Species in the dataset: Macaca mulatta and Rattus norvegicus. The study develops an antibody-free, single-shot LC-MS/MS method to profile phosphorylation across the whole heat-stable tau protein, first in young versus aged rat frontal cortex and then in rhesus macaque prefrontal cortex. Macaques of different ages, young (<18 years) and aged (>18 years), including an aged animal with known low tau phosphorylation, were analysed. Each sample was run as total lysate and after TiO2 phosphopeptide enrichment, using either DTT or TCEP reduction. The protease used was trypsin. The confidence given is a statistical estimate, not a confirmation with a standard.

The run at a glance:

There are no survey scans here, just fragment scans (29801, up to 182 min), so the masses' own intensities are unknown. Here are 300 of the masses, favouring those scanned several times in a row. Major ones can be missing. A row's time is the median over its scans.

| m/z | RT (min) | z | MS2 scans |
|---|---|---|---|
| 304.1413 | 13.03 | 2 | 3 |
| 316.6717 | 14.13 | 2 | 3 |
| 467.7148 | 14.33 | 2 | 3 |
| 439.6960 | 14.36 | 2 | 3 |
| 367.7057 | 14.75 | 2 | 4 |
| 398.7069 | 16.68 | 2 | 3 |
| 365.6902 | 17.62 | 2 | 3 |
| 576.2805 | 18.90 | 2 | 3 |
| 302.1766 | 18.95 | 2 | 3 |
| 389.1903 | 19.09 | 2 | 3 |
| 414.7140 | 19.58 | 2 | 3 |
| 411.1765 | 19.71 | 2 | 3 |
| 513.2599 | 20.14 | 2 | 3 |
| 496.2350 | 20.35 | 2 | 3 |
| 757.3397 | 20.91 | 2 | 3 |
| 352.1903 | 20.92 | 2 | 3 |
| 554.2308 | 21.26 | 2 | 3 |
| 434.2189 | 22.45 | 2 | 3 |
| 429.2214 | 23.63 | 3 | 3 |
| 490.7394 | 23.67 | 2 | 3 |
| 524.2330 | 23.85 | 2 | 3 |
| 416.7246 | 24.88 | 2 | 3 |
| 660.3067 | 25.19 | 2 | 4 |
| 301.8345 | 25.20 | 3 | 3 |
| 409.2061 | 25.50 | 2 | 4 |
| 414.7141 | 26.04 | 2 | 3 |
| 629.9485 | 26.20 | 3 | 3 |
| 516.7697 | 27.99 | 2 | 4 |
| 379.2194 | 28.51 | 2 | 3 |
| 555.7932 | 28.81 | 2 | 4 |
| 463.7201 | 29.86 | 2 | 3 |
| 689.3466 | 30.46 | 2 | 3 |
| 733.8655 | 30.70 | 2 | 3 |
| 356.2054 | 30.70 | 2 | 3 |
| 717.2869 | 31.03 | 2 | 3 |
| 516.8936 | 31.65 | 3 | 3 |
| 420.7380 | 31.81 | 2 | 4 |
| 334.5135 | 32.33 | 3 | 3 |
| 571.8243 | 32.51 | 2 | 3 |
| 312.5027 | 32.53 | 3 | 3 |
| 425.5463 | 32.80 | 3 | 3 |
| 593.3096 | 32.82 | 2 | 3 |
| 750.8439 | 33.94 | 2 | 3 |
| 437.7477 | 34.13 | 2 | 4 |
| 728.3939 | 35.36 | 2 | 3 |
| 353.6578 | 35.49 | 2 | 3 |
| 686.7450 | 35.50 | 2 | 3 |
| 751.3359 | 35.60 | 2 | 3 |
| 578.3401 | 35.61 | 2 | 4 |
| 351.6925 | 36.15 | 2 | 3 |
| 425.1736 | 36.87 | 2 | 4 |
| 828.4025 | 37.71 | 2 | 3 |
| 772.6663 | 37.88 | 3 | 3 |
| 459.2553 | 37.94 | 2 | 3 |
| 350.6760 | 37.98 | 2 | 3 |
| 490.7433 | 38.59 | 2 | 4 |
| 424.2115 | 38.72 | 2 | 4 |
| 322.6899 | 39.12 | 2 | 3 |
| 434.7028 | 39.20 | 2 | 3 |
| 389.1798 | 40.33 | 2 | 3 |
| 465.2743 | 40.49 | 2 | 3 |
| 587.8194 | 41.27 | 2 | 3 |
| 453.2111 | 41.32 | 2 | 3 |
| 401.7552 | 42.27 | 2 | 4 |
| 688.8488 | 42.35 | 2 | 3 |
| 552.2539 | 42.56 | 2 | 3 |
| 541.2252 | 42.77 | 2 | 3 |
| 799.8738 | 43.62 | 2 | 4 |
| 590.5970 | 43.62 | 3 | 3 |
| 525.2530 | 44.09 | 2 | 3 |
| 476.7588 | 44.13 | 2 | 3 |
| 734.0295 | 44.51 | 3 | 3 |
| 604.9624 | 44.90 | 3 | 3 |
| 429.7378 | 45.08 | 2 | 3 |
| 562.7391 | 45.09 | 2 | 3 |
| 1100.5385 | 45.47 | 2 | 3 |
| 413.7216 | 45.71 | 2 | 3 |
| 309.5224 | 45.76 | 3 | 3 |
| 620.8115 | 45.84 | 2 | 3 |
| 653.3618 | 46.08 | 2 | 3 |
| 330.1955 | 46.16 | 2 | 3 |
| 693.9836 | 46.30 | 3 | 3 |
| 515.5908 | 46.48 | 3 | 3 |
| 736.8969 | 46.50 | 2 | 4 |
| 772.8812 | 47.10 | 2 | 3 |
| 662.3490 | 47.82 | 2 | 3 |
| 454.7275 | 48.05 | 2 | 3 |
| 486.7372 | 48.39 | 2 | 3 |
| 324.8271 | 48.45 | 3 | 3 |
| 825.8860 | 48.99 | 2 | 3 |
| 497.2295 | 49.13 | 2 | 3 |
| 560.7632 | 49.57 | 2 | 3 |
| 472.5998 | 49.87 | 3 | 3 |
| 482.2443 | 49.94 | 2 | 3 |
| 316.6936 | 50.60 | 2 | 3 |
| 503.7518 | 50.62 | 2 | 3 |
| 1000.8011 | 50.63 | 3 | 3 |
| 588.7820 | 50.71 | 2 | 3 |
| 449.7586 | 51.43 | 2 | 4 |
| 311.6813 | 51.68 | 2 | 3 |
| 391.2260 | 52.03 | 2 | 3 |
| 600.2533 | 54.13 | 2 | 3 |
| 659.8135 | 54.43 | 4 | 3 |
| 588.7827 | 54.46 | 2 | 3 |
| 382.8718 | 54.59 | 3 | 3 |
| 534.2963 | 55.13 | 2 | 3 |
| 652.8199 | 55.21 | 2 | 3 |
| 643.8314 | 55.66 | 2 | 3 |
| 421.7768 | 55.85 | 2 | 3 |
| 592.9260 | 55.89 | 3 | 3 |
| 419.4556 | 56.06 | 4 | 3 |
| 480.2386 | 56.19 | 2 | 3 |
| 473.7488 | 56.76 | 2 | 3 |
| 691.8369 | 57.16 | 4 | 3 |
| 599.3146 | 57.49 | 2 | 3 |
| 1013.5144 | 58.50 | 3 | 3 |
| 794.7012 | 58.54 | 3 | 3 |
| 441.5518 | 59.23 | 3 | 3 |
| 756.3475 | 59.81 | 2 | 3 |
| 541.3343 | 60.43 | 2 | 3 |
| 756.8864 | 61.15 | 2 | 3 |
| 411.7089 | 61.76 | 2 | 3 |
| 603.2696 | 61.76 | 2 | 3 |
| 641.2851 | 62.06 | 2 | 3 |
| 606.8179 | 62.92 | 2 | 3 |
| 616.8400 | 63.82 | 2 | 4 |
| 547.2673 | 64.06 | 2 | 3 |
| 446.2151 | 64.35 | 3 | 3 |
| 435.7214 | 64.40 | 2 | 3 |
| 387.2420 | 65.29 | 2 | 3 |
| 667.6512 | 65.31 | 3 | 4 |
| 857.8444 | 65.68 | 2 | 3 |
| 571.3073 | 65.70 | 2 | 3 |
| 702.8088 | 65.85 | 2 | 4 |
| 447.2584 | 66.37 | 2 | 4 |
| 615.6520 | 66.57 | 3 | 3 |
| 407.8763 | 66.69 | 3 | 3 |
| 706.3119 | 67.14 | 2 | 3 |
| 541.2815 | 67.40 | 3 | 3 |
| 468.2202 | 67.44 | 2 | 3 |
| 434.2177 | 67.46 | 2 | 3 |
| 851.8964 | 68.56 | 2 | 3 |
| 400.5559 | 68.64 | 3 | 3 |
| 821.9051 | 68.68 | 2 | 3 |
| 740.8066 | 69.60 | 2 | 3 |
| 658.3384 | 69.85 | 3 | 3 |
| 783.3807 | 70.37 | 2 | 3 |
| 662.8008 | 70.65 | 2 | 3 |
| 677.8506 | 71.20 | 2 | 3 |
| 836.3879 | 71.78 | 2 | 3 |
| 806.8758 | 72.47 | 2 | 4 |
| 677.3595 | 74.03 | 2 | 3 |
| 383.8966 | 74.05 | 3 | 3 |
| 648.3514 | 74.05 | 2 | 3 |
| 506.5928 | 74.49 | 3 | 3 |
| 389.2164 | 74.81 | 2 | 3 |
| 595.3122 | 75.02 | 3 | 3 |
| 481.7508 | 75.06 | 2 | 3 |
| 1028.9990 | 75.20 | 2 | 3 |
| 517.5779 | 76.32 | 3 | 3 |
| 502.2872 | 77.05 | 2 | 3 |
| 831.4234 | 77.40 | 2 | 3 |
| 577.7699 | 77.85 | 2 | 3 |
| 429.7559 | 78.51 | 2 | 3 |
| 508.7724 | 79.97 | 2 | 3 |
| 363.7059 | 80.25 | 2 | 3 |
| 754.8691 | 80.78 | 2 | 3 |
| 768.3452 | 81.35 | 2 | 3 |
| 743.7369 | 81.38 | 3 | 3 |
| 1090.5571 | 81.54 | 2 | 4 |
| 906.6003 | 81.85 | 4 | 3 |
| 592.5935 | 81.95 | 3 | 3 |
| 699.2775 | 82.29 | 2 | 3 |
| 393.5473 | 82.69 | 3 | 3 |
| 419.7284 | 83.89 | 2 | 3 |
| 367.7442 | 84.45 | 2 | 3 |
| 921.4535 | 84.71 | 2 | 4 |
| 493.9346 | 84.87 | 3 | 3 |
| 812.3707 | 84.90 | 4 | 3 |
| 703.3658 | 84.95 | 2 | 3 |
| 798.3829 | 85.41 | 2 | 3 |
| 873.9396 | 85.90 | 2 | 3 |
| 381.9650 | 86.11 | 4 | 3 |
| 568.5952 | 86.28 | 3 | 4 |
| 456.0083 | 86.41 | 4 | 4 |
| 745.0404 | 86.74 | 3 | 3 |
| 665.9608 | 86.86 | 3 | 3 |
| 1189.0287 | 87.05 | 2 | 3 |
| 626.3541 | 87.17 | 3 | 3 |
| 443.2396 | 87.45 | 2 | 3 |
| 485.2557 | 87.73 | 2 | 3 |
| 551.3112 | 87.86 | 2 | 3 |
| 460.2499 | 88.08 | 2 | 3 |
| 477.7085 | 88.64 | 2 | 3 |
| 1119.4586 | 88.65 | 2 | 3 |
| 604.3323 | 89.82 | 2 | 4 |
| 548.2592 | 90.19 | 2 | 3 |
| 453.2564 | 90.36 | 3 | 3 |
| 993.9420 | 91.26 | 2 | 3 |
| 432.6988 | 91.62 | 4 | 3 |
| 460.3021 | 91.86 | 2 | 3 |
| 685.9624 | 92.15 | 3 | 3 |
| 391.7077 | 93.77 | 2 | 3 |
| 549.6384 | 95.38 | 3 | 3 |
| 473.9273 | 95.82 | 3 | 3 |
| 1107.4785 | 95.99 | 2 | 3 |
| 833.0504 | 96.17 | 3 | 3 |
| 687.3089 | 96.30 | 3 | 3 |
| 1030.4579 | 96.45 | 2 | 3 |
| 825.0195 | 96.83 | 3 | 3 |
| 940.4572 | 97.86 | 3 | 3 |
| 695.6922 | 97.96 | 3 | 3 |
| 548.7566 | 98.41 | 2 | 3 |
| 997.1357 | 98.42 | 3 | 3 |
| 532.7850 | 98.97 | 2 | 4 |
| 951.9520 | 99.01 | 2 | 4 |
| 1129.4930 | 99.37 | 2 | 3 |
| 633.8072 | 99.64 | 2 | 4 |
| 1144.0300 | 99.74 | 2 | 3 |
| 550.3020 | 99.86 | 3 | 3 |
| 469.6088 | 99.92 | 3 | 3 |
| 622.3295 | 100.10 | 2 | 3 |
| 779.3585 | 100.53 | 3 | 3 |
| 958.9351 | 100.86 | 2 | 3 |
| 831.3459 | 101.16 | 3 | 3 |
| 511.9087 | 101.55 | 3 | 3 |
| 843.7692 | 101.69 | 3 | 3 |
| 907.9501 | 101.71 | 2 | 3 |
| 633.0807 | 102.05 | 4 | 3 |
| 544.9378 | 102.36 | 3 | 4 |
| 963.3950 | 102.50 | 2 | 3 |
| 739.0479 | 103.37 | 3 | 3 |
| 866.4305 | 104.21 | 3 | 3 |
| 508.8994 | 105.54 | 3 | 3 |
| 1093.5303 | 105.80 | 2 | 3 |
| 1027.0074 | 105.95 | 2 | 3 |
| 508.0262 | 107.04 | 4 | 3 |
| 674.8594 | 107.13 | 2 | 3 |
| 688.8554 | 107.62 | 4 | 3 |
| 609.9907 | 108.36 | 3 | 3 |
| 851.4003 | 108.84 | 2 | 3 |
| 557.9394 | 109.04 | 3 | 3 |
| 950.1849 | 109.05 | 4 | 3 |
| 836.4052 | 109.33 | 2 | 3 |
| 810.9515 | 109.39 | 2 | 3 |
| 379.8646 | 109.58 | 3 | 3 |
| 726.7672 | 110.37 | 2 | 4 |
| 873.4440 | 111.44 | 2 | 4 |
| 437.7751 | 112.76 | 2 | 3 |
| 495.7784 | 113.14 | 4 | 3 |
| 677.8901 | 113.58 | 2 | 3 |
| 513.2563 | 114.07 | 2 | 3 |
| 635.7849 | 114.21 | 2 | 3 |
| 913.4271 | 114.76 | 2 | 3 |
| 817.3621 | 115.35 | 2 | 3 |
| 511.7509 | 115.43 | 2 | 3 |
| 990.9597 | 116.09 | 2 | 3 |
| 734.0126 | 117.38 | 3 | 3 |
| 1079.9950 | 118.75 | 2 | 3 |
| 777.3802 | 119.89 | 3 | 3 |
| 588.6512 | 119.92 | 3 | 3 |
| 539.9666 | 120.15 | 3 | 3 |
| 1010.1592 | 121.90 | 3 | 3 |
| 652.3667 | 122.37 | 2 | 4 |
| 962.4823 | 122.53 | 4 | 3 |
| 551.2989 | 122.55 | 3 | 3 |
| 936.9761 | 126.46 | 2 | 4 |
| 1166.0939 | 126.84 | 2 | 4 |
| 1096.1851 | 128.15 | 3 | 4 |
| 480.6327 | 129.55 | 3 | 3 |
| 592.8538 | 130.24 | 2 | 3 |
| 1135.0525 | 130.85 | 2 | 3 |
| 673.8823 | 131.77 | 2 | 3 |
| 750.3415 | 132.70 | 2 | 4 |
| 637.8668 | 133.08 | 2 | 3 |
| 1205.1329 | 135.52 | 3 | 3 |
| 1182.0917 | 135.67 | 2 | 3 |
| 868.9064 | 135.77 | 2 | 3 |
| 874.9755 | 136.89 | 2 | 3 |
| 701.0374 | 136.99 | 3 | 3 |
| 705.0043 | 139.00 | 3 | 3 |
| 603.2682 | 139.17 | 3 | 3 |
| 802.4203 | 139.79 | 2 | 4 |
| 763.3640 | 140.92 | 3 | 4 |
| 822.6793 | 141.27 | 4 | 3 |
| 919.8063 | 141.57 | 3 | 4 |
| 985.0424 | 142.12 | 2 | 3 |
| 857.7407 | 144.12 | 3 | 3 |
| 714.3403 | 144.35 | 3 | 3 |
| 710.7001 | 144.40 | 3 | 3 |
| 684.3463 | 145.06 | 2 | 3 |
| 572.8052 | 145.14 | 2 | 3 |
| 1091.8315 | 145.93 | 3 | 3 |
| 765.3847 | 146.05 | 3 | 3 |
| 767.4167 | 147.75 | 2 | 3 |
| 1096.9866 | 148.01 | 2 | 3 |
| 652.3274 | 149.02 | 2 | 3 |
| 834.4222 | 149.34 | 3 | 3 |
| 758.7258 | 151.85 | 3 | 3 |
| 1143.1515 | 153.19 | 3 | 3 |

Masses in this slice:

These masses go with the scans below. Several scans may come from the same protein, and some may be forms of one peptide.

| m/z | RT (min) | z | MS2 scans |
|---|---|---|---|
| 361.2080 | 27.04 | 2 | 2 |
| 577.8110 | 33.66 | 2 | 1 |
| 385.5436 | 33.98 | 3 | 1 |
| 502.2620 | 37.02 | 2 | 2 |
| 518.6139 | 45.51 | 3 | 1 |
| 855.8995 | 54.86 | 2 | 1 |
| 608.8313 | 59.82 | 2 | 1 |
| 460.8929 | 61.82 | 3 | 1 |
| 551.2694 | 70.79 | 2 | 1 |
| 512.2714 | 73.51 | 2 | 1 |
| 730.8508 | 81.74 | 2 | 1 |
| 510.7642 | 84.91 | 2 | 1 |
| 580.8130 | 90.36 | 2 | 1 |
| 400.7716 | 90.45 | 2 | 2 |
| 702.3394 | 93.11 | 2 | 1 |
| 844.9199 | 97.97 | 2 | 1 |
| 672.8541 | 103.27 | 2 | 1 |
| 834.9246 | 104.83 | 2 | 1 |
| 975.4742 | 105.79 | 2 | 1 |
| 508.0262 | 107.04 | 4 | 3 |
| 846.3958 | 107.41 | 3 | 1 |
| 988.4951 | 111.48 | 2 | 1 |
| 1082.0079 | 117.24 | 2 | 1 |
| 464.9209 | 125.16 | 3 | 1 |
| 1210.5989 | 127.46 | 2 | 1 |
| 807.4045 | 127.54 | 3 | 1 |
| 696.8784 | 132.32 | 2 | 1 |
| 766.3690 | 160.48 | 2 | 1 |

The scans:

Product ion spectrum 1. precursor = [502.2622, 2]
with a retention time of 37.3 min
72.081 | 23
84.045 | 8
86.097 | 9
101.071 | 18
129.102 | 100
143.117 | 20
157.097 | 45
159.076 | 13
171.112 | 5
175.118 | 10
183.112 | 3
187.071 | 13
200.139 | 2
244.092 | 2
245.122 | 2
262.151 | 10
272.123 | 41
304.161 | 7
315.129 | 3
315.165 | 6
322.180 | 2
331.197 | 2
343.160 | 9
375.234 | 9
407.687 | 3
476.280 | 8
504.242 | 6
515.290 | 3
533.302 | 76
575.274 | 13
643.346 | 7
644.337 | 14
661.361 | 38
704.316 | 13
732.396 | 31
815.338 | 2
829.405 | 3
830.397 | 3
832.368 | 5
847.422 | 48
Peak identities: [(129.102, "a2"), (533.302, "y5"), (847.422, "y8"), (157.097, "b2"), (272.123, "b3"), (661.361, "y6"), (732.396, "y7"), (72.081, "imm. V"), (101.071, "imm. Q"), (644.337, "y6-NH3"), (187.071, "int(DA)"), (159.076, "int(GT)"), (175.118, "y1"), (262.151, "y2"), (86.097, "imm. L/I"), (343.160, "b4"), (375.234, "y3"), (84.045, "imm. Q-NH3"), (476.280, "y4"), (643.346, "y6-H2O"), (315.165, "a4"), (830.397, "y8-NH3"), (315.129, "int(DAQ)"), (515.290, "y5-H2O"), (829.405, "b9"), (322.180, "y6-H2O^2"), (245.122, "y2-NH3")]
Proposed peptides:
  GVDAQGTLSR	99%
Source protein: Myelin basic protein (EGK_09789, A0A8J8YSG1)

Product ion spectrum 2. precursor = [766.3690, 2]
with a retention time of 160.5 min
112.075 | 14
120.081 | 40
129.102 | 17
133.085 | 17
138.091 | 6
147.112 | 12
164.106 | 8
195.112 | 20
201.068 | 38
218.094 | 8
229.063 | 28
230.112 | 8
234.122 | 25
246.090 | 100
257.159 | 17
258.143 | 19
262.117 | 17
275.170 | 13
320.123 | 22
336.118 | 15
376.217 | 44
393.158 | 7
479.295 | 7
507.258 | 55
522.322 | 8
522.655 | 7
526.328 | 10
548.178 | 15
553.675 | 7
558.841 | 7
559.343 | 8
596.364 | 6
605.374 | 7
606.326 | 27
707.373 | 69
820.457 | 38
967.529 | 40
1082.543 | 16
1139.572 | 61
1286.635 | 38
Peak identities: [(246.090, "b2"), (707.373, "y6"), (1139.572, "y10"), (507.258, "y4"), (376.217, "y3"), (120.081, "imm. F"), (967.529, "y8"), (820.457, "y7"), (1286.635, "y11"), (229.063, "b2-NH3"), (606.326, "y5"), (234.122, "int(NF-CO)"), (320.123, "int(FGD)"), (258.143, "y2-NH3"), (129.102, "y1-H2O"), (262.117, "int(NF)"), (257.159, "y2-H2O"), (1082.543, "y9"), (548.178, "b5-NH3"), (275.170, "y2"), (147.112, "y1"), (230.112, "int(TQ)"), (218.094, "a2"), (393.158, "b3")]
Proposed peptides:
  MNFGDFLTVMTQK	99%
Source protein: Centrin-2 (CETN2, F7HT47)

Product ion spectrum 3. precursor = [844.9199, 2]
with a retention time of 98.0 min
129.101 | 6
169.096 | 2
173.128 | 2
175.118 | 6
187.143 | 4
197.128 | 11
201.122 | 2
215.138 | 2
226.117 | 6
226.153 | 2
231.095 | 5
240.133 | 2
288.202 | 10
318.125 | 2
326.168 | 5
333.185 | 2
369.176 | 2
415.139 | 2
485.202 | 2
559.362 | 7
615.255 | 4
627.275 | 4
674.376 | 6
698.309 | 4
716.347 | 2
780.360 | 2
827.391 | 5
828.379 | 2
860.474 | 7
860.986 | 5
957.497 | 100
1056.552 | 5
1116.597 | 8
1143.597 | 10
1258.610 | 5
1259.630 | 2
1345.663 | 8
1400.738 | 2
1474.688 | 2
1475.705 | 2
Peak identities: [(957.497, "y9"), (197.128, "b2-H2O"), (1143.597, "y11"), (1345.663, "y13"), (559.362, "y5"), (175.118, "y1"), (674.376, "y6"), (1056.552, "y10"), (1258.610, "y12"), (231.095, "int(TE)"), (326.168, "b3-H2O"), (187.143, "a2"), (615.255, "b6-H2O"), (169.096, "int(PA)"), (215.138, "b2"), (333.185, "y3"), (318.125, "int(TES)"), (1474.688, "y14")]
Proposed peptides:
  LTESDSVPADDILASR	99%
Source protein: Serine/threonine-protein kinase LMTK2 (LMTK2, H9Z6F5)

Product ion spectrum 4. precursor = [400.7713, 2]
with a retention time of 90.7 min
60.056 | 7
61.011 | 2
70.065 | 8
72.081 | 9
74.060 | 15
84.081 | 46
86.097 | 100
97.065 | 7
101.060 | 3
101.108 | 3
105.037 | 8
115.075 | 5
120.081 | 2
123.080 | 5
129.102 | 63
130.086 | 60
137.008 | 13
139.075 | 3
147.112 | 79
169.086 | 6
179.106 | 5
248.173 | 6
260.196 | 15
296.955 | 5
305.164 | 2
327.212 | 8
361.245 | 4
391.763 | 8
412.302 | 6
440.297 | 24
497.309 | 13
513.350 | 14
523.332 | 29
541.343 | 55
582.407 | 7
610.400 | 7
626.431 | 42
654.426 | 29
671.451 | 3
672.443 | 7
Peak identities: [(86.097, "imm. L/I"), (147.112, "y1"), (129.102, "y1-H2O"), (130.086, "y1-NH3"), (541.343, "b5"), (84.081, "imm. K-NH3"), (626.431, "a6"), (523.332, "b5-H2O"), (654.426, "b6"), (440.297, "b4"), (260.196, "y2"), (74.060, "imm. T"), (513.350, "a5"), (327.212, "b3"), (391.763, "p-H2O^2"), (412.302, "a4"), (361.245, "y3"), (101.108, "imm. K")]
Proposed peptides:
  RGILTLK	45%
  other	55%
Source protein: Actin, cytoplasmic 2 (Actg1, P63259, Rattus norvegicus) (or a close relative), if the peptide is right

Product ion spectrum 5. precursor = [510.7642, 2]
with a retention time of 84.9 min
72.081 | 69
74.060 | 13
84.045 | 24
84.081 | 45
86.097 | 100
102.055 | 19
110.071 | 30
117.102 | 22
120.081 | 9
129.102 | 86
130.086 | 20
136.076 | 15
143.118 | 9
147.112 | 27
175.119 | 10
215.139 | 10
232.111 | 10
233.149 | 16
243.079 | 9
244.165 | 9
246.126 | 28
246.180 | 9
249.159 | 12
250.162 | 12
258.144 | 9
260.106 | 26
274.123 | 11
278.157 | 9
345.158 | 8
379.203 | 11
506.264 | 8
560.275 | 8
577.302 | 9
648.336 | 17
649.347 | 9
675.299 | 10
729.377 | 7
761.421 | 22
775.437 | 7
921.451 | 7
Peak identities: [(86.097, "imm. L/I"), (129.102, "y1-H2O"), (72.081, "imm. V"), (84.081, "imm. K-NH3"), (246.126, "int(C(+57.02)L-CO)"), (147.112, "y1"), (260.106, "b2"), (84.045, "imm. E-H2O"), (761.421, "y7"), (130.086, "y1-NH3"), (102.055, "imm. E"), (648.336, "y6"), (274.123, "int(C(+57.02)L)"), (232.111, "a2"), (246.180, "y2"), (577.302, "y5"), (560.275, "y5-NH3"), (345.158, "int(C(+57.02)LA)"), (506.264, "y4"), (921.451, "y8")]
Proposed peptides:
  VC(+57.02)LAAMEVK	99%
Source protein: TP53-binding protein 1 (TP53BP1, H9EW55)

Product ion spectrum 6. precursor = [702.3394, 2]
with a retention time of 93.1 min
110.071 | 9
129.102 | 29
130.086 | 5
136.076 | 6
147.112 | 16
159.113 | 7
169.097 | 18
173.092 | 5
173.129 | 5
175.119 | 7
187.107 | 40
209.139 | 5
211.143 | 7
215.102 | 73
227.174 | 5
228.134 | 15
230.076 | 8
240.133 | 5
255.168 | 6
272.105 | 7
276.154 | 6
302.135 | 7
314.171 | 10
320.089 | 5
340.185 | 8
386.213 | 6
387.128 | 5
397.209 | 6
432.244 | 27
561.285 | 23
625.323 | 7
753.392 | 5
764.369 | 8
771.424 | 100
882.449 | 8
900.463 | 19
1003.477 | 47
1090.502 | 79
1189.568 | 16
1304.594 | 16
Peak identities: [(771.424, "y7"), (1090.502, "y10"), (215.102, "b2"), (1003.477, "y9"), (187.107, "a2"), (129.102, "y1-H2O"), (432.244, "y4"), (561.285, "y5"), (900.463, "y8"), (1304.594, "y12"), (1189.568, "y11"), (147.112, "y1"), (314.171, "b3"), (340.185, "int(EPL)"), (882.449, "y8-H2O"), (211.143, "int(PL)"), (302.135, "int(DVS)"), (386.213, "y7^2"), (276.154, "y2"), (397.209, "int(PLEG)"), (320.089, "int(SCE)"), (130.086, "y1-NH3")]
Proposed peptides:
  VDVSCEPLEGVEK	99%
Source protein: TP53-binding protein 1 (TP53BP1, H9EW55)

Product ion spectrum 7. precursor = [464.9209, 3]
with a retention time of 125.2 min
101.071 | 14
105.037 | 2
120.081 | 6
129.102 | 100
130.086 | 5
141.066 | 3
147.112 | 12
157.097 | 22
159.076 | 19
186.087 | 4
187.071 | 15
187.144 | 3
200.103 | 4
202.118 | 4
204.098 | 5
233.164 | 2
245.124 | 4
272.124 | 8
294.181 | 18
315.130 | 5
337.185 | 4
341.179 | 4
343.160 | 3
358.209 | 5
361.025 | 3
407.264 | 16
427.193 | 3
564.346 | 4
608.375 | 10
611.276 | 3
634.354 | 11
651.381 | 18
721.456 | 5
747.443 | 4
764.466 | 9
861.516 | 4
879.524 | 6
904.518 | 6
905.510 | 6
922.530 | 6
Against scan 1, the neutral mass is about 389.23 Da heavier. Recurring here: scan 1's b2, b3 and b4. Shifted by that mass: that scan's y1 to 564.346 (y4 here), y2 to 651.381 (y5 here), y3 to 764.466 (y6 here), y5 to 922.530 (y8 here).
Peak identities: [(129.102, "a2"), (157.097, "b2"), (159.076, "int(GT)"), (294.181, "y2"), (651.381, "y5"), (407.264, "y3"), (187.071, "int(DA)"), (101.071, "imm. Q"), (147.112, "y1"), (634.354, "y5-NH3"), (764.466, "y6"), (272.124, "b3"), (905.510, "y8-NH3"), (904.518, "y8-H2O"), (120.081, "imm. F"), (922.530, "y8"), (358.209, "int(LSR(+0.98))"), (130.086, "y1-NH3"), (315.130, "int(DAQ)"), (747.443, "y6-NH3"), (200.103, "int(AQ)"), (186.087, "int(QG)"), (564.346, "y4"), (245.124, "int(SR(+0.98))"), (343.160, "b4"), (611.276, "b7-H2O"), (141.066, "int(GT-H2O)")]
Proposed peptides:
  GVDAQGTLSR(+0.98)IFK	90%
Source protein: Myelin basic protein (EGK_09789, A0A8J8YSG1)

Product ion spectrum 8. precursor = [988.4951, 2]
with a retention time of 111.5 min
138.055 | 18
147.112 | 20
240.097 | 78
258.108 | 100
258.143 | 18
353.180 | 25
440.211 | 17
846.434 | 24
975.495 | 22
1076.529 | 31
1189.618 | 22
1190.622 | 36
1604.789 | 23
Peak identities: [(258.108, "b2"), (240.097, "b2-H2O"), (1190.622, "y10 iso1"), (1076.529, "y9"), (353.180, "b3-H2O"), (1604.789, "y14"), (975.495, "y8"), (1189.618, "y10"), (147.112, "y1"), (258.143, "y2-NH3"), (440.211, "b4-H2O")]
Proposed peptides:
  EQLSAQELTEC(+57.02)GLQIQK with an M+1 precursor	90%
Source protein: TP53-binding protein 1 (TP53BP1, H9EW55)

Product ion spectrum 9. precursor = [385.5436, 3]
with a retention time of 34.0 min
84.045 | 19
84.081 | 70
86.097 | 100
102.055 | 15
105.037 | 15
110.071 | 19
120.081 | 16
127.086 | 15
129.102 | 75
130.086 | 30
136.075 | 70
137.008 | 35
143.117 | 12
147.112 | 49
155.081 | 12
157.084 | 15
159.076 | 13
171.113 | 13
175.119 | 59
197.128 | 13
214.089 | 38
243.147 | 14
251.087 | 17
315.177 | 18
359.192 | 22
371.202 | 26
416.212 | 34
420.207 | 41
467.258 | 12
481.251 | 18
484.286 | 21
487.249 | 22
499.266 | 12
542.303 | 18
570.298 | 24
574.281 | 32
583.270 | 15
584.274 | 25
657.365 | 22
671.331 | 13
Peak identities: [(86.097, "imm. L/I"), (129.102, "y1-H2O"), (84.081, "imm. K-NH3"), (147.112, "y1"), (416.212, "y4"), (574.281, "y6"), (130.086, "y1-NH3"), (371.202, "b3"), (487.249, "y5"), (359.192, "y3"), (484.286, "b4"), (84.045, "imm. Q-NH3"), (243.147, "b2"), (671.331, "y7"), (467.258, "b4-NH3")]
Proposed peptides:
  NKQLPSAGPDK	99%
Source protein: Alpha-endosulfine (ENSA, A0A1D5QWW1)

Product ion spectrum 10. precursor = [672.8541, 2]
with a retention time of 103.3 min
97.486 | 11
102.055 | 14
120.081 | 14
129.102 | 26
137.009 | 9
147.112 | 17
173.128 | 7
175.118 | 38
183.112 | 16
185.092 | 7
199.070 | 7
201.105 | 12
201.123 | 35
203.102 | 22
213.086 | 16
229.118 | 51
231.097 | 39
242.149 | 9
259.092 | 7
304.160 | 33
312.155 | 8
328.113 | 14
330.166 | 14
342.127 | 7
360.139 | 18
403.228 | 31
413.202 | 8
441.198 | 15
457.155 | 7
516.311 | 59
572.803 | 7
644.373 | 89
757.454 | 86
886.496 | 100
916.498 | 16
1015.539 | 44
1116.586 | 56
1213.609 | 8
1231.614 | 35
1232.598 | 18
Peak identities: [(886.496, "y7"), (644.373, "y5"), (757.454, "y6"), (516.311, "y4"), (1116.586, "y9"), (229.118, "b2"), (1015.539, "y8"), (231.097, "int(TE)"), (175.118, "y1"), (1231.614, "y10"), (201.123, "a2"), (304.160, "y2"), (403.228, "y3"), (203.102, "int(TE-CO)"), (360.139, "int(TEE)"), (213.086, "int(TE-H2O)"), (441.198, "b4-H2O"), (102.055, "imm. E"), (330.166, "b3"), (242.149, "int(LQ)"), (312.155, "b3-H2O"), (1213.609, "y10-H2O"), (342.127, "int(TEE-H2O)"), (259.092, "int(EE)")]
Proposed peptides:
  LDTEELQLVER	99%
Source protein: Zinc finger and SCAN domain containing 18 (ZSCAN18, F7B3F1)

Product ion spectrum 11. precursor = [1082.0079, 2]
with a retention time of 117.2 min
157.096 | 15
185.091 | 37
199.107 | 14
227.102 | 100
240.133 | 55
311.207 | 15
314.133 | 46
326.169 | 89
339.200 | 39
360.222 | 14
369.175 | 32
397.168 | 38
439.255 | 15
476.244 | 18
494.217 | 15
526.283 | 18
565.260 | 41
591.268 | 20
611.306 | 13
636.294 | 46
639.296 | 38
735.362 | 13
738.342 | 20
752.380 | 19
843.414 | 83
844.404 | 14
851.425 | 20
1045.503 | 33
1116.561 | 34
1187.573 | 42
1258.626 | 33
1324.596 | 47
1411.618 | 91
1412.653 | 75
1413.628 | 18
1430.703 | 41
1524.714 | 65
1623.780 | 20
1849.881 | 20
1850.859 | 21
Peak identities: [(1411.618, "y12"), (326.169, "int(PEV)"), (1524.714, "y13"), (1324.596, "y11"), (314.133, "b3"), (639.296, "b6"), (185.091, "b2"), (591.268, "y5"), (1849.881, "y16"), (1623.780, "y14"), (851.425, "y7"), (738.342, "y6"), (752.380, "b7"), (476.244, "y4"), (526.283, "int(PEVLS)"), (157.096, "a2"), (439.255, "int(PEVL)")]
Proposed peptides:
  SPEPEVLSTQEDLFDQSNK	99%
Source protein: TP53-binding protein 1 (TP53BP1, H9EW55)

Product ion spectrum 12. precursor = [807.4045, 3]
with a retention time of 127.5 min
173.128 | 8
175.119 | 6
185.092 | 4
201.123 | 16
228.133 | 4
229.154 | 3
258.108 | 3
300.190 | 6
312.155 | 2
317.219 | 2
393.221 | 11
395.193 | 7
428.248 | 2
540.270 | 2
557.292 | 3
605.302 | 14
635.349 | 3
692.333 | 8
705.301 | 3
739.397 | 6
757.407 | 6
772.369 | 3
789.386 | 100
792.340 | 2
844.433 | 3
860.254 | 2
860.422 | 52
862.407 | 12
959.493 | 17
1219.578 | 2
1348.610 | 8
Peak identities: [(789.386, "y7"), (860.422, "y8"), (959.493, "y9"), (201.123, "b2"), (605.302, "y5"), (393.221, "y3"), (173.128, "a2"), (692.333, "y6"), (1348.610, "b13"), (395.193, "y7^2"), (739.397, "b7-H2O"), (300.190, "b3"), (175.119, "y1"), (757.407, "b7"), (228.133, "int(VQ)"), (185.092, "int(PS)"), (258.108, "int(QE)"), (557.292, "b5"), (844.433, "b8"), (772.369, "y7-NH3"), (428.248, "b4"), (540.270, "b5-NH3")]
Proposed peptides:
  SLVQESLSTNSSDLVAPSPDAFR	99%
Source protein: TP53-binding protein 1 (TP53BP1, H9EW55)

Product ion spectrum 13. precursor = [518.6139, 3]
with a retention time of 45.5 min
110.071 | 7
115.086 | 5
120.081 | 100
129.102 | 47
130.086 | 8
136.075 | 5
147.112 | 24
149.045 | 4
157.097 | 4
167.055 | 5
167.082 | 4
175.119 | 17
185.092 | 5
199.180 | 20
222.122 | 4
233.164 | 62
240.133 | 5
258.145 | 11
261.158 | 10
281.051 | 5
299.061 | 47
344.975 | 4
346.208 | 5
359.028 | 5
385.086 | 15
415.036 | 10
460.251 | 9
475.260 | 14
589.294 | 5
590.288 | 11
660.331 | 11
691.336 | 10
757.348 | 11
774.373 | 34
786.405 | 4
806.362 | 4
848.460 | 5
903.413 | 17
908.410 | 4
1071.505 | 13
Peak identities: [(233.164, "b4-H2O^2"), (199.180, "a2"), (175.119, "y1"), (903.413, "y9"), (475.260, "y5"), (1071.505, "y11"), (590.288, "y6"), (691.336, "y7"), (806.362, "y8")]
Proposed peptides:
  IIKQPAPDTDTGAAR	99%
Source protein: Zinc finger and SCAN domain containing 18 (ZSCAN18, F7B3F1)
Further peaks fit a co-eluting peptide: FLNAENAQK, charge 2, m/z 517.77; its peaks: y1 147.112, b2 261.158, y3 346.208, y4 460.251, y5 589.294, y6 660.331, y7 774.373

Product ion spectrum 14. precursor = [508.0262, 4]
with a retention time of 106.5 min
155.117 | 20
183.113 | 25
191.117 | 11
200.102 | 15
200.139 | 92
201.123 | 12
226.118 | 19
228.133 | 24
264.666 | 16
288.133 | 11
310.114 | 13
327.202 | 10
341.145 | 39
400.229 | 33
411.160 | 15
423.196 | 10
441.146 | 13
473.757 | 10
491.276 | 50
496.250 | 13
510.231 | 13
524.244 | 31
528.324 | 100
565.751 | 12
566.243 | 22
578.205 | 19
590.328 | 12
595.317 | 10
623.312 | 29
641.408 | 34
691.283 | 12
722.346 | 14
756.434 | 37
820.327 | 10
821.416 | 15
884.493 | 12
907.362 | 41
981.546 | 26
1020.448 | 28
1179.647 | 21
Peak identities: [(528.324, "y4"), (200.139, "a2"), (491.276, "y8^2"), (341.145, "int(PQD)"), (756.434, "y6"), (641.408, "y5"), (981.546, "y8"), (183.113, "int(VT-H2O)"), (228.133, "b2"), (1179.647, "y10"), (226.118, "int(PQ)"), (264.666, "y4^2"), (411.160, "int(TGDH)"), (310.114, "int(GDH)"), (884.493, "y7"), (590.328, "y10^2"), (201.123, "int(VT)"), (327.202, "b3"), (423.196, "int(GDHI)")]
Proposed peptides:
  NLVTGDHIPTPQDLPQRK	90%
Source protein: Alpha-endosulfine (ENSA, A0A1D5QWW1)

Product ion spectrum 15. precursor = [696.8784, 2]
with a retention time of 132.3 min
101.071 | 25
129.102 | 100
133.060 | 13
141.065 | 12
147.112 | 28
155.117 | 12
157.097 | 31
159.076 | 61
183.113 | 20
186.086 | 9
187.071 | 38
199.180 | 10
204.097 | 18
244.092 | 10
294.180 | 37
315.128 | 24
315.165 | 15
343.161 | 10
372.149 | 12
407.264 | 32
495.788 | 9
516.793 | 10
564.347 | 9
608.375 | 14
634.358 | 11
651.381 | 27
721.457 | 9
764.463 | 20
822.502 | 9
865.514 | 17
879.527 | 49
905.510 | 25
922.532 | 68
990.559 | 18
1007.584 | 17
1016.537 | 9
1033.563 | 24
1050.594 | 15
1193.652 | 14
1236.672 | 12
The same neutral mass as scan 7, at another charge, but 7 min later. The peaks in common include scan 7's b4, y1, y2, y3, y4, y5, y6 and y8.
Peak identities: [(129.102, "a2"), (922.532, "y8"), (159.076, "int(GT)"), (187.071, "int(DA)"), (294.180, "y2"), (407.264, "y3"), (157.097, "b2"), (147.112, "y1"), (651.381, "y5"), (905.510, "y8-NH3"), (101.071, "imm. Q"), (315.128, "int(DAQ)"), (1033.563, "y9-NH3"), (764.463, "y6"), (865.514, "y7"), (1050.594, "y9"), (315.165, "a4"), (372.149, "int(DAQG)"), (141.065, "int(GT-H2O)"), (634.358, "y5-NH3"), (516.793, "y9-H2O^2"), (343.161, "b4"), (564.347, "y4"), (186.086, "int(QG)")]
Proposed peptides:
  GVDAQGTLSR(+0.98)IFK	90%
Source protein: Myelin basic protein (EGK_09789, A0A8J8YSG1)

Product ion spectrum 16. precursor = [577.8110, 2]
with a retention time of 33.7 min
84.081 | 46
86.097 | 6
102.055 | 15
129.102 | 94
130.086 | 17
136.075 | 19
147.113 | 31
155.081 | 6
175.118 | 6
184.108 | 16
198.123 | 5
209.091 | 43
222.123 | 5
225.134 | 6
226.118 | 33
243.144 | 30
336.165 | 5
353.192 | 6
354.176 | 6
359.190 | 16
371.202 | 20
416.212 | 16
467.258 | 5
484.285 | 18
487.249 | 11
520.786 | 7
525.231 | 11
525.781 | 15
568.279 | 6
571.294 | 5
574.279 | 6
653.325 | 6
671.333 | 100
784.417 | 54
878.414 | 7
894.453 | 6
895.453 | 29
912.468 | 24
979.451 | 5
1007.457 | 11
Same neutral mass as scan 9, at another charge and at about the same time. Recurring here: scan 9's b3, b4, y1, y3, y4, y5, y6 and y7.
Peak identities: [(671.333, "y7"), (129.102, "y1-H2O"), (784.417, "y8"), (84.081, "imm. K-NH3"), (226.118, "b2-NH3"), (147.113, "y1"), (243.144, "b2"), (895.453, "y9-NH3"), (912.468, "y9"), (371.202, "b3"), (484.285, "b4"), (130.086, "y1-NH3"), (359.190, "y3"), (416.212, "y4"), (525.231, "int(PSAGPD)"), (487.249, "y5"), (520.786, "y10^2"), (353.192, "b3-H2O"), (894.453, "y9-H2O"), (225.134, "b2-H2O"), (354.176, "b3-NH3"), (574.279, "y6"), (86.097, "imm. L/I"), (653.325, "y7-H2O"), (155.081, "int(GP)"), (467.258, "b4-NH3"), (336.165, "y7^2")]
Proposed peptides:
  NKQLPSAGPDK	99%
Source protein: Alpha-endosulfine (ENSA, A0A1D5QWW1)

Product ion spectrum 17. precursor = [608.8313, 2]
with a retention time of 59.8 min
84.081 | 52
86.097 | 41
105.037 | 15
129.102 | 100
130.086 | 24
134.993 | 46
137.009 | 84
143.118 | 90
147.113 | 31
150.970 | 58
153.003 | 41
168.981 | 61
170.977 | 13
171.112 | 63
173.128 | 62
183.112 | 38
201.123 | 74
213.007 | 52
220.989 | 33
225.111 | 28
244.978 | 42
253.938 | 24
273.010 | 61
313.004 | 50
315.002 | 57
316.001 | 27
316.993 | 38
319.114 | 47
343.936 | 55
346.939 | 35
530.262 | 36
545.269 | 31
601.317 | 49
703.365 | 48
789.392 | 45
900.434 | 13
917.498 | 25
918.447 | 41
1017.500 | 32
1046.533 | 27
Peak identities: [(129.102, "y1-H2O"), (143.118, "a2"), (171.112, "b2"), (84.081, "imm. K-NH3"), (703.365, "y6"), (86.097, "imm. L/I"), (147.113, "y1"), (1046.533, "y9"), (917.498, "y8"), (130.086, "y1-NH3")]
Proposed peptides:
  AVETLNQLNSK	90%
Source protein: Serine/threonine-protein kinase LMTK2 (LMTK2, H9Z6F5)

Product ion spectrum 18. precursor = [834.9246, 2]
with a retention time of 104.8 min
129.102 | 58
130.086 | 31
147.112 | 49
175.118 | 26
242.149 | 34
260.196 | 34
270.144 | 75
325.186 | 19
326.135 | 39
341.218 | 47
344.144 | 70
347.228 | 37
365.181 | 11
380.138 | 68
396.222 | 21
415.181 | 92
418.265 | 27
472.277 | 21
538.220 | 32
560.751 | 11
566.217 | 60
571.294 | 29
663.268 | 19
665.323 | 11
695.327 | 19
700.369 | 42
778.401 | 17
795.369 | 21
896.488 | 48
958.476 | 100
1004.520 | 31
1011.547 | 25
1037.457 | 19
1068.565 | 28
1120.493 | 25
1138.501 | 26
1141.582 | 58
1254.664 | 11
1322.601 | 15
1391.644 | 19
Peak identities: [(415.181, "b4"), (344.144, "b3"), (1141.582, "y10"), (129.102, "y1-H2O"), (147.112, "y1"), (326.135, "b3-H2O"), (347.228, "y3"), (260.196, "y2"), (1004.520, "y9"), (130.086, "y1-NH3"), (571.294, "y10^2"), (418.265, "y4"), (1138.501, "b10"), (1120.493, "b10-H2O"), (1037.457, "b9"), (1391.644, "b13-H2O"), (778.401, "y14^2"), (560.751, "b10-H2O^2"), (665.323, "b6"), (1254.664, "y11")]
Proposed peptides:
  (+42.01)-ATEALHENETLASLK	99%
Source protein: Guanine nucleotide-binding protein subunit beta-5 (GNB5, F7H6T7)

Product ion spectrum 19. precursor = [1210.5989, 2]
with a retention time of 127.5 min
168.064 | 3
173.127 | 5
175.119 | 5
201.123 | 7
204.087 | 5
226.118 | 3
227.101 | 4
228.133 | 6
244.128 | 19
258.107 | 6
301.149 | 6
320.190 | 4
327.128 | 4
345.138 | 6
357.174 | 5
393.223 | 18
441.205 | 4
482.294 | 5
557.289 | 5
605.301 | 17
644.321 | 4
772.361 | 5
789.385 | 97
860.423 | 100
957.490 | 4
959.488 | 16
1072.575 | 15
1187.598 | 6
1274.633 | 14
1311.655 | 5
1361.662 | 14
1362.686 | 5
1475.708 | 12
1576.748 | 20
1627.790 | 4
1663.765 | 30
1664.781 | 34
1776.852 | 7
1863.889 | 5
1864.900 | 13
The same neutral mass as scan 12, in a different charge state and at about the same time. The peaks in common include that scan's b2, b5, y1, y3, y5, y7, y8 and y9.
Peak identities: [(860.423, "y8"), (789.385, "y7"), (1664.781, "y16 iso1"), (1663.765, "y16"), (1576.748, "y15"), (393.223, "y3"), (605.301, "y5"), (959.488, "y9"), (1072.575, "y10"), (1361.662, "y13"), (1274.633, "y12"), (1475.708, "y14"), (201.123, "b2"), (1776.852, "y17"), (1187.598, "y11"), (228.133, "int(VQ)"), (258.107, "int(QE)"), (345.138, "int(QES)"), (1863.889, "y18"), (357.174, "int(VQE)"), (175.119, "y1"), (772.361, "y7-NH3"), (173.127, "a2"), (557.289, "b5"), (327.128, "int(QES-H2O)"), (644.321, "b6")]
Proposed peptides:
  SLVQESLSTNSSDLVAPSPDAFR	99%
Source protein: TP53-binding protein 1 (TP53BP1, H9EW55)

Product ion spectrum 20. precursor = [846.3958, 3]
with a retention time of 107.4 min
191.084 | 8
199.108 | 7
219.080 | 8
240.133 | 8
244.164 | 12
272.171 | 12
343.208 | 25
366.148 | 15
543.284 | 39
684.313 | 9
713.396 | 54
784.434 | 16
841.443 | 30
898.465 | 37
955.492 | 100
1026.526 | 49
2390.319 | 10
Peak identities: [(955.492, "y11"), (713.396, "y7"), (1026.526, "y12"), (543.284, "y5"), (898.465, "y10"), (841.443, "y9"), (343.208, "y3"), (784.434, "y8"), (366.148, "b3"), (272.171, "y2"), (219.080, "b2"), (191.084, "a2")]
Proposed peptides:
  SMFLQM(+15.99)GTTAGPSGEAGGGAGLAEAPR	90%
Source protein: Protein phosphatase 1 regulatory subunit 9B (PPP1R9B, F7G993)

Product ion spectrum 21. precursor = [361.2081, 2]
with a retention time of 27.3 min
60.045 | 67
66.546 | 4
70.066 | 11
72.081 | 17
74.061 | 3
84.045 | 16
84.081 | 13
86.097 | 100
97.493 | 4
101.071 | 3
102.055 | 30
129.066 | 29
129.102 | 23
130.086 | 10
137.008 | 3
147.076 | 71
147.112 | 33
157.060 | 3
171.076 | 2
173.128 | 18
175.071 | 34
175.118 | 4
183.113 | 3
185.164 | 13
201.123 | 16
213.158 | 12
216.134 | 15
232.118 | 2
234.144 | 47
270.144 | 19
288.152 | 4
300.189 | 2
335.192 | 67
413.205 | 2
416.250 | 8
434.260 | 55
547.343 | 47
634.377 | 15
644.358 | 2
Peak identities: [(86.097, "imm. L/I"), (147.076, "a2"), (335.192, "y3"), (60.045, "a1"), (434.260, "y4"), (547.343, "y5"), (234.144, "y2"), (175.071, "b2"), (147.112, "y1"), (129.102, "y1-H2O"), (270.144, "b3-H2O"), (173.128, "int(SL-CO)"), (72.081, "imm. V"), (201.123, "int(SL)"), (634.377, "y6"), (216.134, "y2-H2O"), (185.164, "int(LV-CO)"), (84.081, "imm. K-NH3"), (213.158, "int(LV)"), (130.086, "y1-NH3"), (416.250, "y4-H2O"), (288.152, "b3"), (157.060, "b2-H2O"), (183.113, "int(SL-H2O)"), (74.061, "imm. T"), (300.189, "int(SLV)")]
Proposed peptides:
  SSLVTSK	95%
Source protein: Alpha-endosulfine (ENSA, A0A1D5QWW1)

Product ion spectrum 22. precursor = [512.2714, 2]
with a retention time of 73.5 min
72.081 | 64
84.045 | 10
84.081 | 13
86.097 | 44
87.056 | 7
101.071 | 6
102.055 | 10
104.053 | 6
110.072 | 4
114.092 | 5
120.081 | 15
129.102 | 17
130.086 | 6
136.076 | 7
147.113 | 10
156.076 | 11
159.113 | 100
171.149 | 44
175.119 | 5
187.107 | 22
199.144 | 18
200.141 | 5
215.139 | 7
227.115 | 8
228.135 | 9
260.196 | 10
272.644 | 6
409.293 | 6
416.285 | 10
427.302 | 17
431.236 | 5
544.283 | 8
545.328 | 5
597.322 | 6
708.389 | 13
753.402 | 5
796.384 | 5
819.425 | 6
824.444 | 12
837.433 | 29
Peak identities: [(159.113, "a2"), (72.081, "imm. V"), (86.097, "imm. L/I"), (837.433, "y7"), (187.107, "b2"), (129.102, "y1-H2O"), (84.081, "imm. K-NH3"), (708.389, "y6"), (84.045, "imm. E-H2O"), (416.285, "y4"), (102.055, "imm. E"), (260.196, "y2"), (147.113, "y1"), (136.076, "imm. Y"), (819.425, "y7-H2O"), (130.086, "y1-NH3"), (545.328, "y5")]
Proposed peptides:
  SVEYEGVLK	99%
Source protein: TP53-binding protein 1 (TP53BP1, H9EW55)

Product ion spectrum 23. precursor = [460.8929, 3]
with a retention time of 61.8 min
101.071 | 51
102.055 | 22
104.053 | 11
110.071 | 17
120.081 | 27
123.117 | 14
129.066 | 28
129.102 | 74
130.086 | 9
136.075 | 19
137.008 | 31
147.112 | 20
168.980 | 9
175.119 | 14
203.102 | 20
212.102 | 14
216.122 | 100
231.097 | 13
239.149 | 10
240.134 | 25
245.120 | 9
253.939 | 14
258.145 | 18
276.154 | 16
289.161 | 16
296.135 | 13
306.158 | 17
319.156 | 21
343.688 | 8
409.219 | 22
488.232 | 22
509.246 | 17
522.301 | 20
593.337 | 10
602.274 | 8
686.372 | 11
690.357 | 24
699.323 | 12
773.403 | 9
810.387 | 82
Peak identities: [(810.387, "y8"), (101.071, "a2"), (129.066, "b2"), (120.081, "imm. F"), (102.055, "imm. E"), (136.075, "imm. Y"), (509.246, "y5"), (289.161, "y3"), (175.119, "y1")]
Proposed peptides:
  GAEGQKPGFGYGGR	90%
Source protein: Myelin basic protein (EGK_09789, A0A8J8YSG1)
Further peaks fit a co-eluting peptide: HSAILASPNPDEK, charge 3, m/z 460.24; its peaks: y1 147.112, y2 276.154, b3 296.135, b4 409.219, y4 488.232, b5 522.301, b6 593.337, y5 602.274

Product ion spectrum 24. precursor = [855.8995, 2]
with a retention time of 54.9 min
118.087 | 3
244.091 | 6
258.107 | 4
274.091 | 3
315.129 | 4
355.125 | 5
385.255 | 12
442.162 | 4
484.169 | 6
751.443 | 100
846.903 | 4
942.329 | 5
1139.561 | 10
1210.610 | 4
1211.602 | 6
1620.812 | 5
Peak identities: [(751.443, "y7"), (385.255, "y3"), (1139.561, "y11"), (484.169, "b4-NH3"), (244.091, "int(EN)"), (355.125, "b3-NH3"), (942.329, "b9-H2O"), (1210.610, "y12"), (846.903, "p-H2O^2"), (315.129, "int(NEA)"), (258.107, "b2")]
Proposed peptides:
  QENEAGSEDPPTAPIR	90%
Source protein: TP53-binding protein 1 (TP53BP1, H9EW55)

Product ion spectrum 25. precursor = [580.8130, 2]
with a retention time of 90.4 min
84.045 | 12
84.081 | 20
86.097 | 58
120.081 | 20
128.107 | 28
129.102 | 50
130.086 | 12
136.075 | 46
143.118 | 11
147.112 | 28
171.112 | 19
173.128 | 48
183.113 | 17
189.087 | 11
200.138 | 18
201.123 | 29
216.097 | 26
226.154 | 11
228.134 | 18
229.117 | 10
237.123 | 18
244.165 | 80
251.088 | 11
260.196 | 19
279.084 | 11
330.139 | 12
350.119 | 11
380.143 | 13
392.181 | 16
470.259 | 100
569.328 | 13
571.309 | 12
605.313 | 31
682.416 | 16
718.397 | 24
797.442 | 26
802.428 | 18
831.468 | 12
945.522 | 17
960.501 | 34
Peak identities: [(86.097, "imm. L/I"), (129.102, "y1-H2O"), (605.313, "y5"), (147.112, "y1"), (216.097, "b2"), (718.397, "y6"), (84.081, "imm. K-NH3"), (260.196, "y2"), (945.522, "y8"), (130.086, "y1-NH3"), (84.045, "imm. E-H2O"), (330.139, "b3")]
Proposed peptides:
  TNNLLTEDLK	99%
Source protein: TP53-binding protein 1 (TP53BP1, H9EW55)

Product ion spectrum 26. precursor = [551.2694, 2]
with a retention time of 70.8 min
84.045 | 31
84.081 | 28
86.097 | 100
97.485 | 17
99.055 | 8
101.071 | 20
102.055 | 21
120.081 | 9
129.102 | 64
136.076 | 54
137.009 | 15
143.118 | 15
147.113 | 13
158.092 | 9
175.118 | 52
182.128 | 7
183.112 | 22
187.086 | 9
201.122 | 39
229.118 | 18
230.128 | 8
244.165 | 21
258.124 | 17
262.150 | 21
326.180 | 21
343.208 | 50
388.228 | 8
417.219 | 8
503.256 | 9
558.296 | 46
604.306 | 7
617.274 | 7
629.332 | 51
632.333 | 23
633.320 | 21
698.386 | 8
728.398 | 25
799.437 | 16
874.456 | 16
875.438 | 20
Peak identities: none made
Proposed peptides: no peptide assigned

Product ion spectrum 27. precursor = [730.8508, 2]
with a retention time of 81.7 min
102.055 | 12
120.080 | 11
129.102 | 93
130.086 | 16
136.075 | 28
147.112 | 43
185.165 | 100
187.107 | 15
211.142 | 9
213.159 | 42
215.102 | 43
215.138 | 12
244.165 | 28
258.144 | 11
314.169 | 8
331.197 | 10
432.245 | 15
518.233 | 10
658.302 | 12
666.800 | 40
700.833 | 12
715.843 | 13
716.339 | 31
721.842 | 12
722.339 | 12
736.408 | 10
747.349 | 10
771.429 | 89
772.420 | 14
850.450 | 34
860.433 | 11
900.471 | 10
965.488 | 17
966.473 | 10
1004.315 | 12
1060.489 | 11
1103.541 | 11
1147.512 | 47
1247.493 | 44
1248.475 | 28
Against scan 6, this peptide measures about 57.02 Da heavier. Recurring here: that scan's b2, b3, y1, y4, y7 and y8. Moved by the same mass: that scan's y9 to 1060.489, y10 to 1147.512.
Peak identities: [(129.102, "y1-H2O"), (771.429, "y7"), (1147.512, "y10"), (147.112, "y1"), (215.102, "b2"), (130.086, "y1-NH3"), (187.107, "a2"), (432.245, "y4"), (722.339, "p-NH3^2"), (102.055, "imm. E"), (721.842, "p-H2O^2"), (258.144, "y2-H2O"), (1060.489, "y9"), (900.471, "y8"), (314.169, "b3")]
Proposed peptides:
  VDVSC(+57.02)EPLEGVEK	99%
Source protein: TP53-binding protein 1 (TP53BP1, H9EW55)

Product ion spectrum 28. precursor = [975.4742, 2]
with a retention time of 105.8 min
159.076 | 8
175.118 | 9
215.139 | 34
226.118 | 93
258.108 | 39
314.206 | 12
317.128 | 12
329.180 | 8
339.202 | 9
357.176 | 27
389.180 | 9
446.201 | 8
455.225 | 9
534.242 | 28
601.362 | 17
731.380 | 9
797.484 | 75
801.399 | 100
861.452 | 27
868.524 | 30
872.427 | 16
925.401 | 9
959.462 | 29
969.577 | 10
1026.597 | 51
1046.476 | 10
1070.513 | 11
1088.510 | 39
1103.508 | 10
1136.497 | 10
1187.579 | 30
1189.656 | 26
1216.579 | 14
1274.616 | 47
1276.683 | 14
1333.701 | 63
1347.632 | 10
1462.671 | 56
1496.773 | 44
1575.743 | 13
Peak identities: [(801.399, "y7"), (1462.671, "y14"), (1274.616, "y12"), (258.108, "b3-H2O"), (1088.510, "y10"), (1187.579, "y11"), (959.462, "y9"), (534.242, "y4"), (357.176, "b4-H2O"), (872.427, "y8"), (1575.743, "y15"), (1070.513, "y10-H2O"), (339.202, "int(APAV)")]
Proposed peptides:
  TSSVLGMSVESAPAVEEEK	99%
Source protein: TP53-binding protein 1 (TP53BP1, H9EW55)
Further peaks fit a co-eluting peptide: TGAPQYGSYGTAPVNLNIK, charge 2, m/z 976.00; its peaks: b2 159.076, b5 455.225, y5 601.362, y7 797.484, y8 868.524, b9 925.401, y9 969.577, y10 1026.597, y11 1189.656, y12 1276.683, y14 1496.773

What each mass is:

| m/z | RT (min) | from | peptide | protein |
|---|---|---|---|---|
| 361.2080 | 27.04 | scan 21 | SSLVTSK | ENSA |
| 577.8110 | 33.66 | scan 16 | NKQLPSAGPDK | ENSA |
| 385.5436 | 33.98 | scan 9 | NKQLPSAGPDK | ENSA |
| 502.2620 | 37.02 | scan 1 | GVDAQGTLSR | Myelin basic protein (A0A8J8YSG1) |
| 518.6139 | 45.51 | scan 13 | IIKQPAPDTDTGAAR | ZSCAN18 |
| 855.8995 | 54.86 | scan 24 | QENEAGSEDPPTAPIR | TP53BP1 |
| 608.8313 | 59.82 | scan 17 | AVETLNQLNSK | LMTK2 |
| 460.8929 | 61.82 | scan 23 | GAEGQKPGFGYGGR | Myelin basic protein (A0A8J8YSG1) |
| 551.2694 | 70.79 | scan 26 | unlabelled | - |
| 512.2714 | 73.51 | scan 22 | SVEYEGVLK | TP53BP1 |
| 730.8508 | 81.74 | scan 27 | VDVSC(+57.02)EPLEGVEK | TP53BP1 |
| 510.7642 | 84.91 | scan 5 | VC(+57.02)LAAMEVK | TP53BP1 |
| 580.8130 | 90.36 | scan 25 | TNNLLTEDLK | TP53BP1 |
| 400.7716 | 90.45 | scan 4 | RGILTLK (only a guess) | Actg1 (or a close relative), if the peptide is right |
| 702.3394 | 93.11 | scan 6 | VDVSCEPLEGVEK | TP53BP1 |
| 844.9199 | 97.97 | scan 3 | LTESDSVPADDILASR | LMTK2 |
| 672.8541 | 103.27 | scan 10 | LDTEELQLVER | ZSCAN18 |
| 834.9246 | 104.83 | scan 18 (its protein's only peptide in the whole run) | (+42.01)-ATEALHENETLASLK | GNB5 (rests on one peptide) |
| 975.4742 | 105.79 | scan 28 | TSSVLGMSVESAPAVEEEK | TP53BP1 |
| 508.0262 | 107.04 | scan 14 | NLVTGDHIPTPQDLPQRK | ENSA |
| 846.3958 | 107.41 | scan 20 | SMFLQM(+15.99)GTTAGPSGEAGGGAGLAEAPR | PPP1R9B |
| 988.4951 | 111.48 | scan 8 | EQLSAQELTEC(+57.02)GLQIQK with an M+1 precursor | TP53BP1 |
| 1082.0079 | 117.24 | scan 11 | SPEPEVLSTQEDLFDQSNK | TP53BP1 |
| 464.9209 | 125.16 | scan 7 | GVDAQGTLSR(+0.98)IFK | Myelin basic protein (A0A8J8YSG1) |
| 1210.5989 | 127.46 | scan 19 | SLVQESLSTNSSDLVAPSPDAFR | TP53BP1 |
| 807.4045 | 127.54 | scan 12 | SLVQESLSTNSSDLVAPSPDAFR | TP53BP1 |
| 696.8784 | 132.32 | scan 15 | GVDAQGTLSR(+0.98)IFK | Myelin basic protein (A0A8J8YSG1) |
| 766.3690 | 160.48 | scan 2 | MNFGDFLTVMTQK | CETN2 |

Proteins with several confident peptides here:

- Scans 1, 7, 15 and 23: 3 peptides of Myelin basic protein (EGK_09789, A0A8J8YSG1). These scans cover residues 251-264 and 277-289 of its 304 residues.
- Scans 3 and 17: 2 peptides of Serine/threonine-protein kinase LMTK2 (LMTK2, H9Z6F5). These scans cover residues 895-910 and 945-955 of its 1502 residues.
- Scans 5, 6, 8, 11, 12, 19, 22, 24, 25, 27 and 28: 9 peptides of TP53-binding protein 1 (TP53BP1, H9EW55). These scans cover residues 122-140, 273-317, 354-376, 773-785, 814-822, 864-873 and 1049-1064 of its 1977 residues.
- Scans 9, 14, 16 and 21: 3 peptides of Alpha-endosulfine (ENSA, A0A1D5QWW1). These scans cover residues 79-114 of its 159 residues.
- Scans 10 and 13: 2 peptides of Zinc finger and SCAN domain containing 18 (ZSCAN18, F7B3F1). These scans cover residues 261-271 and 366-380 of its 604 residues.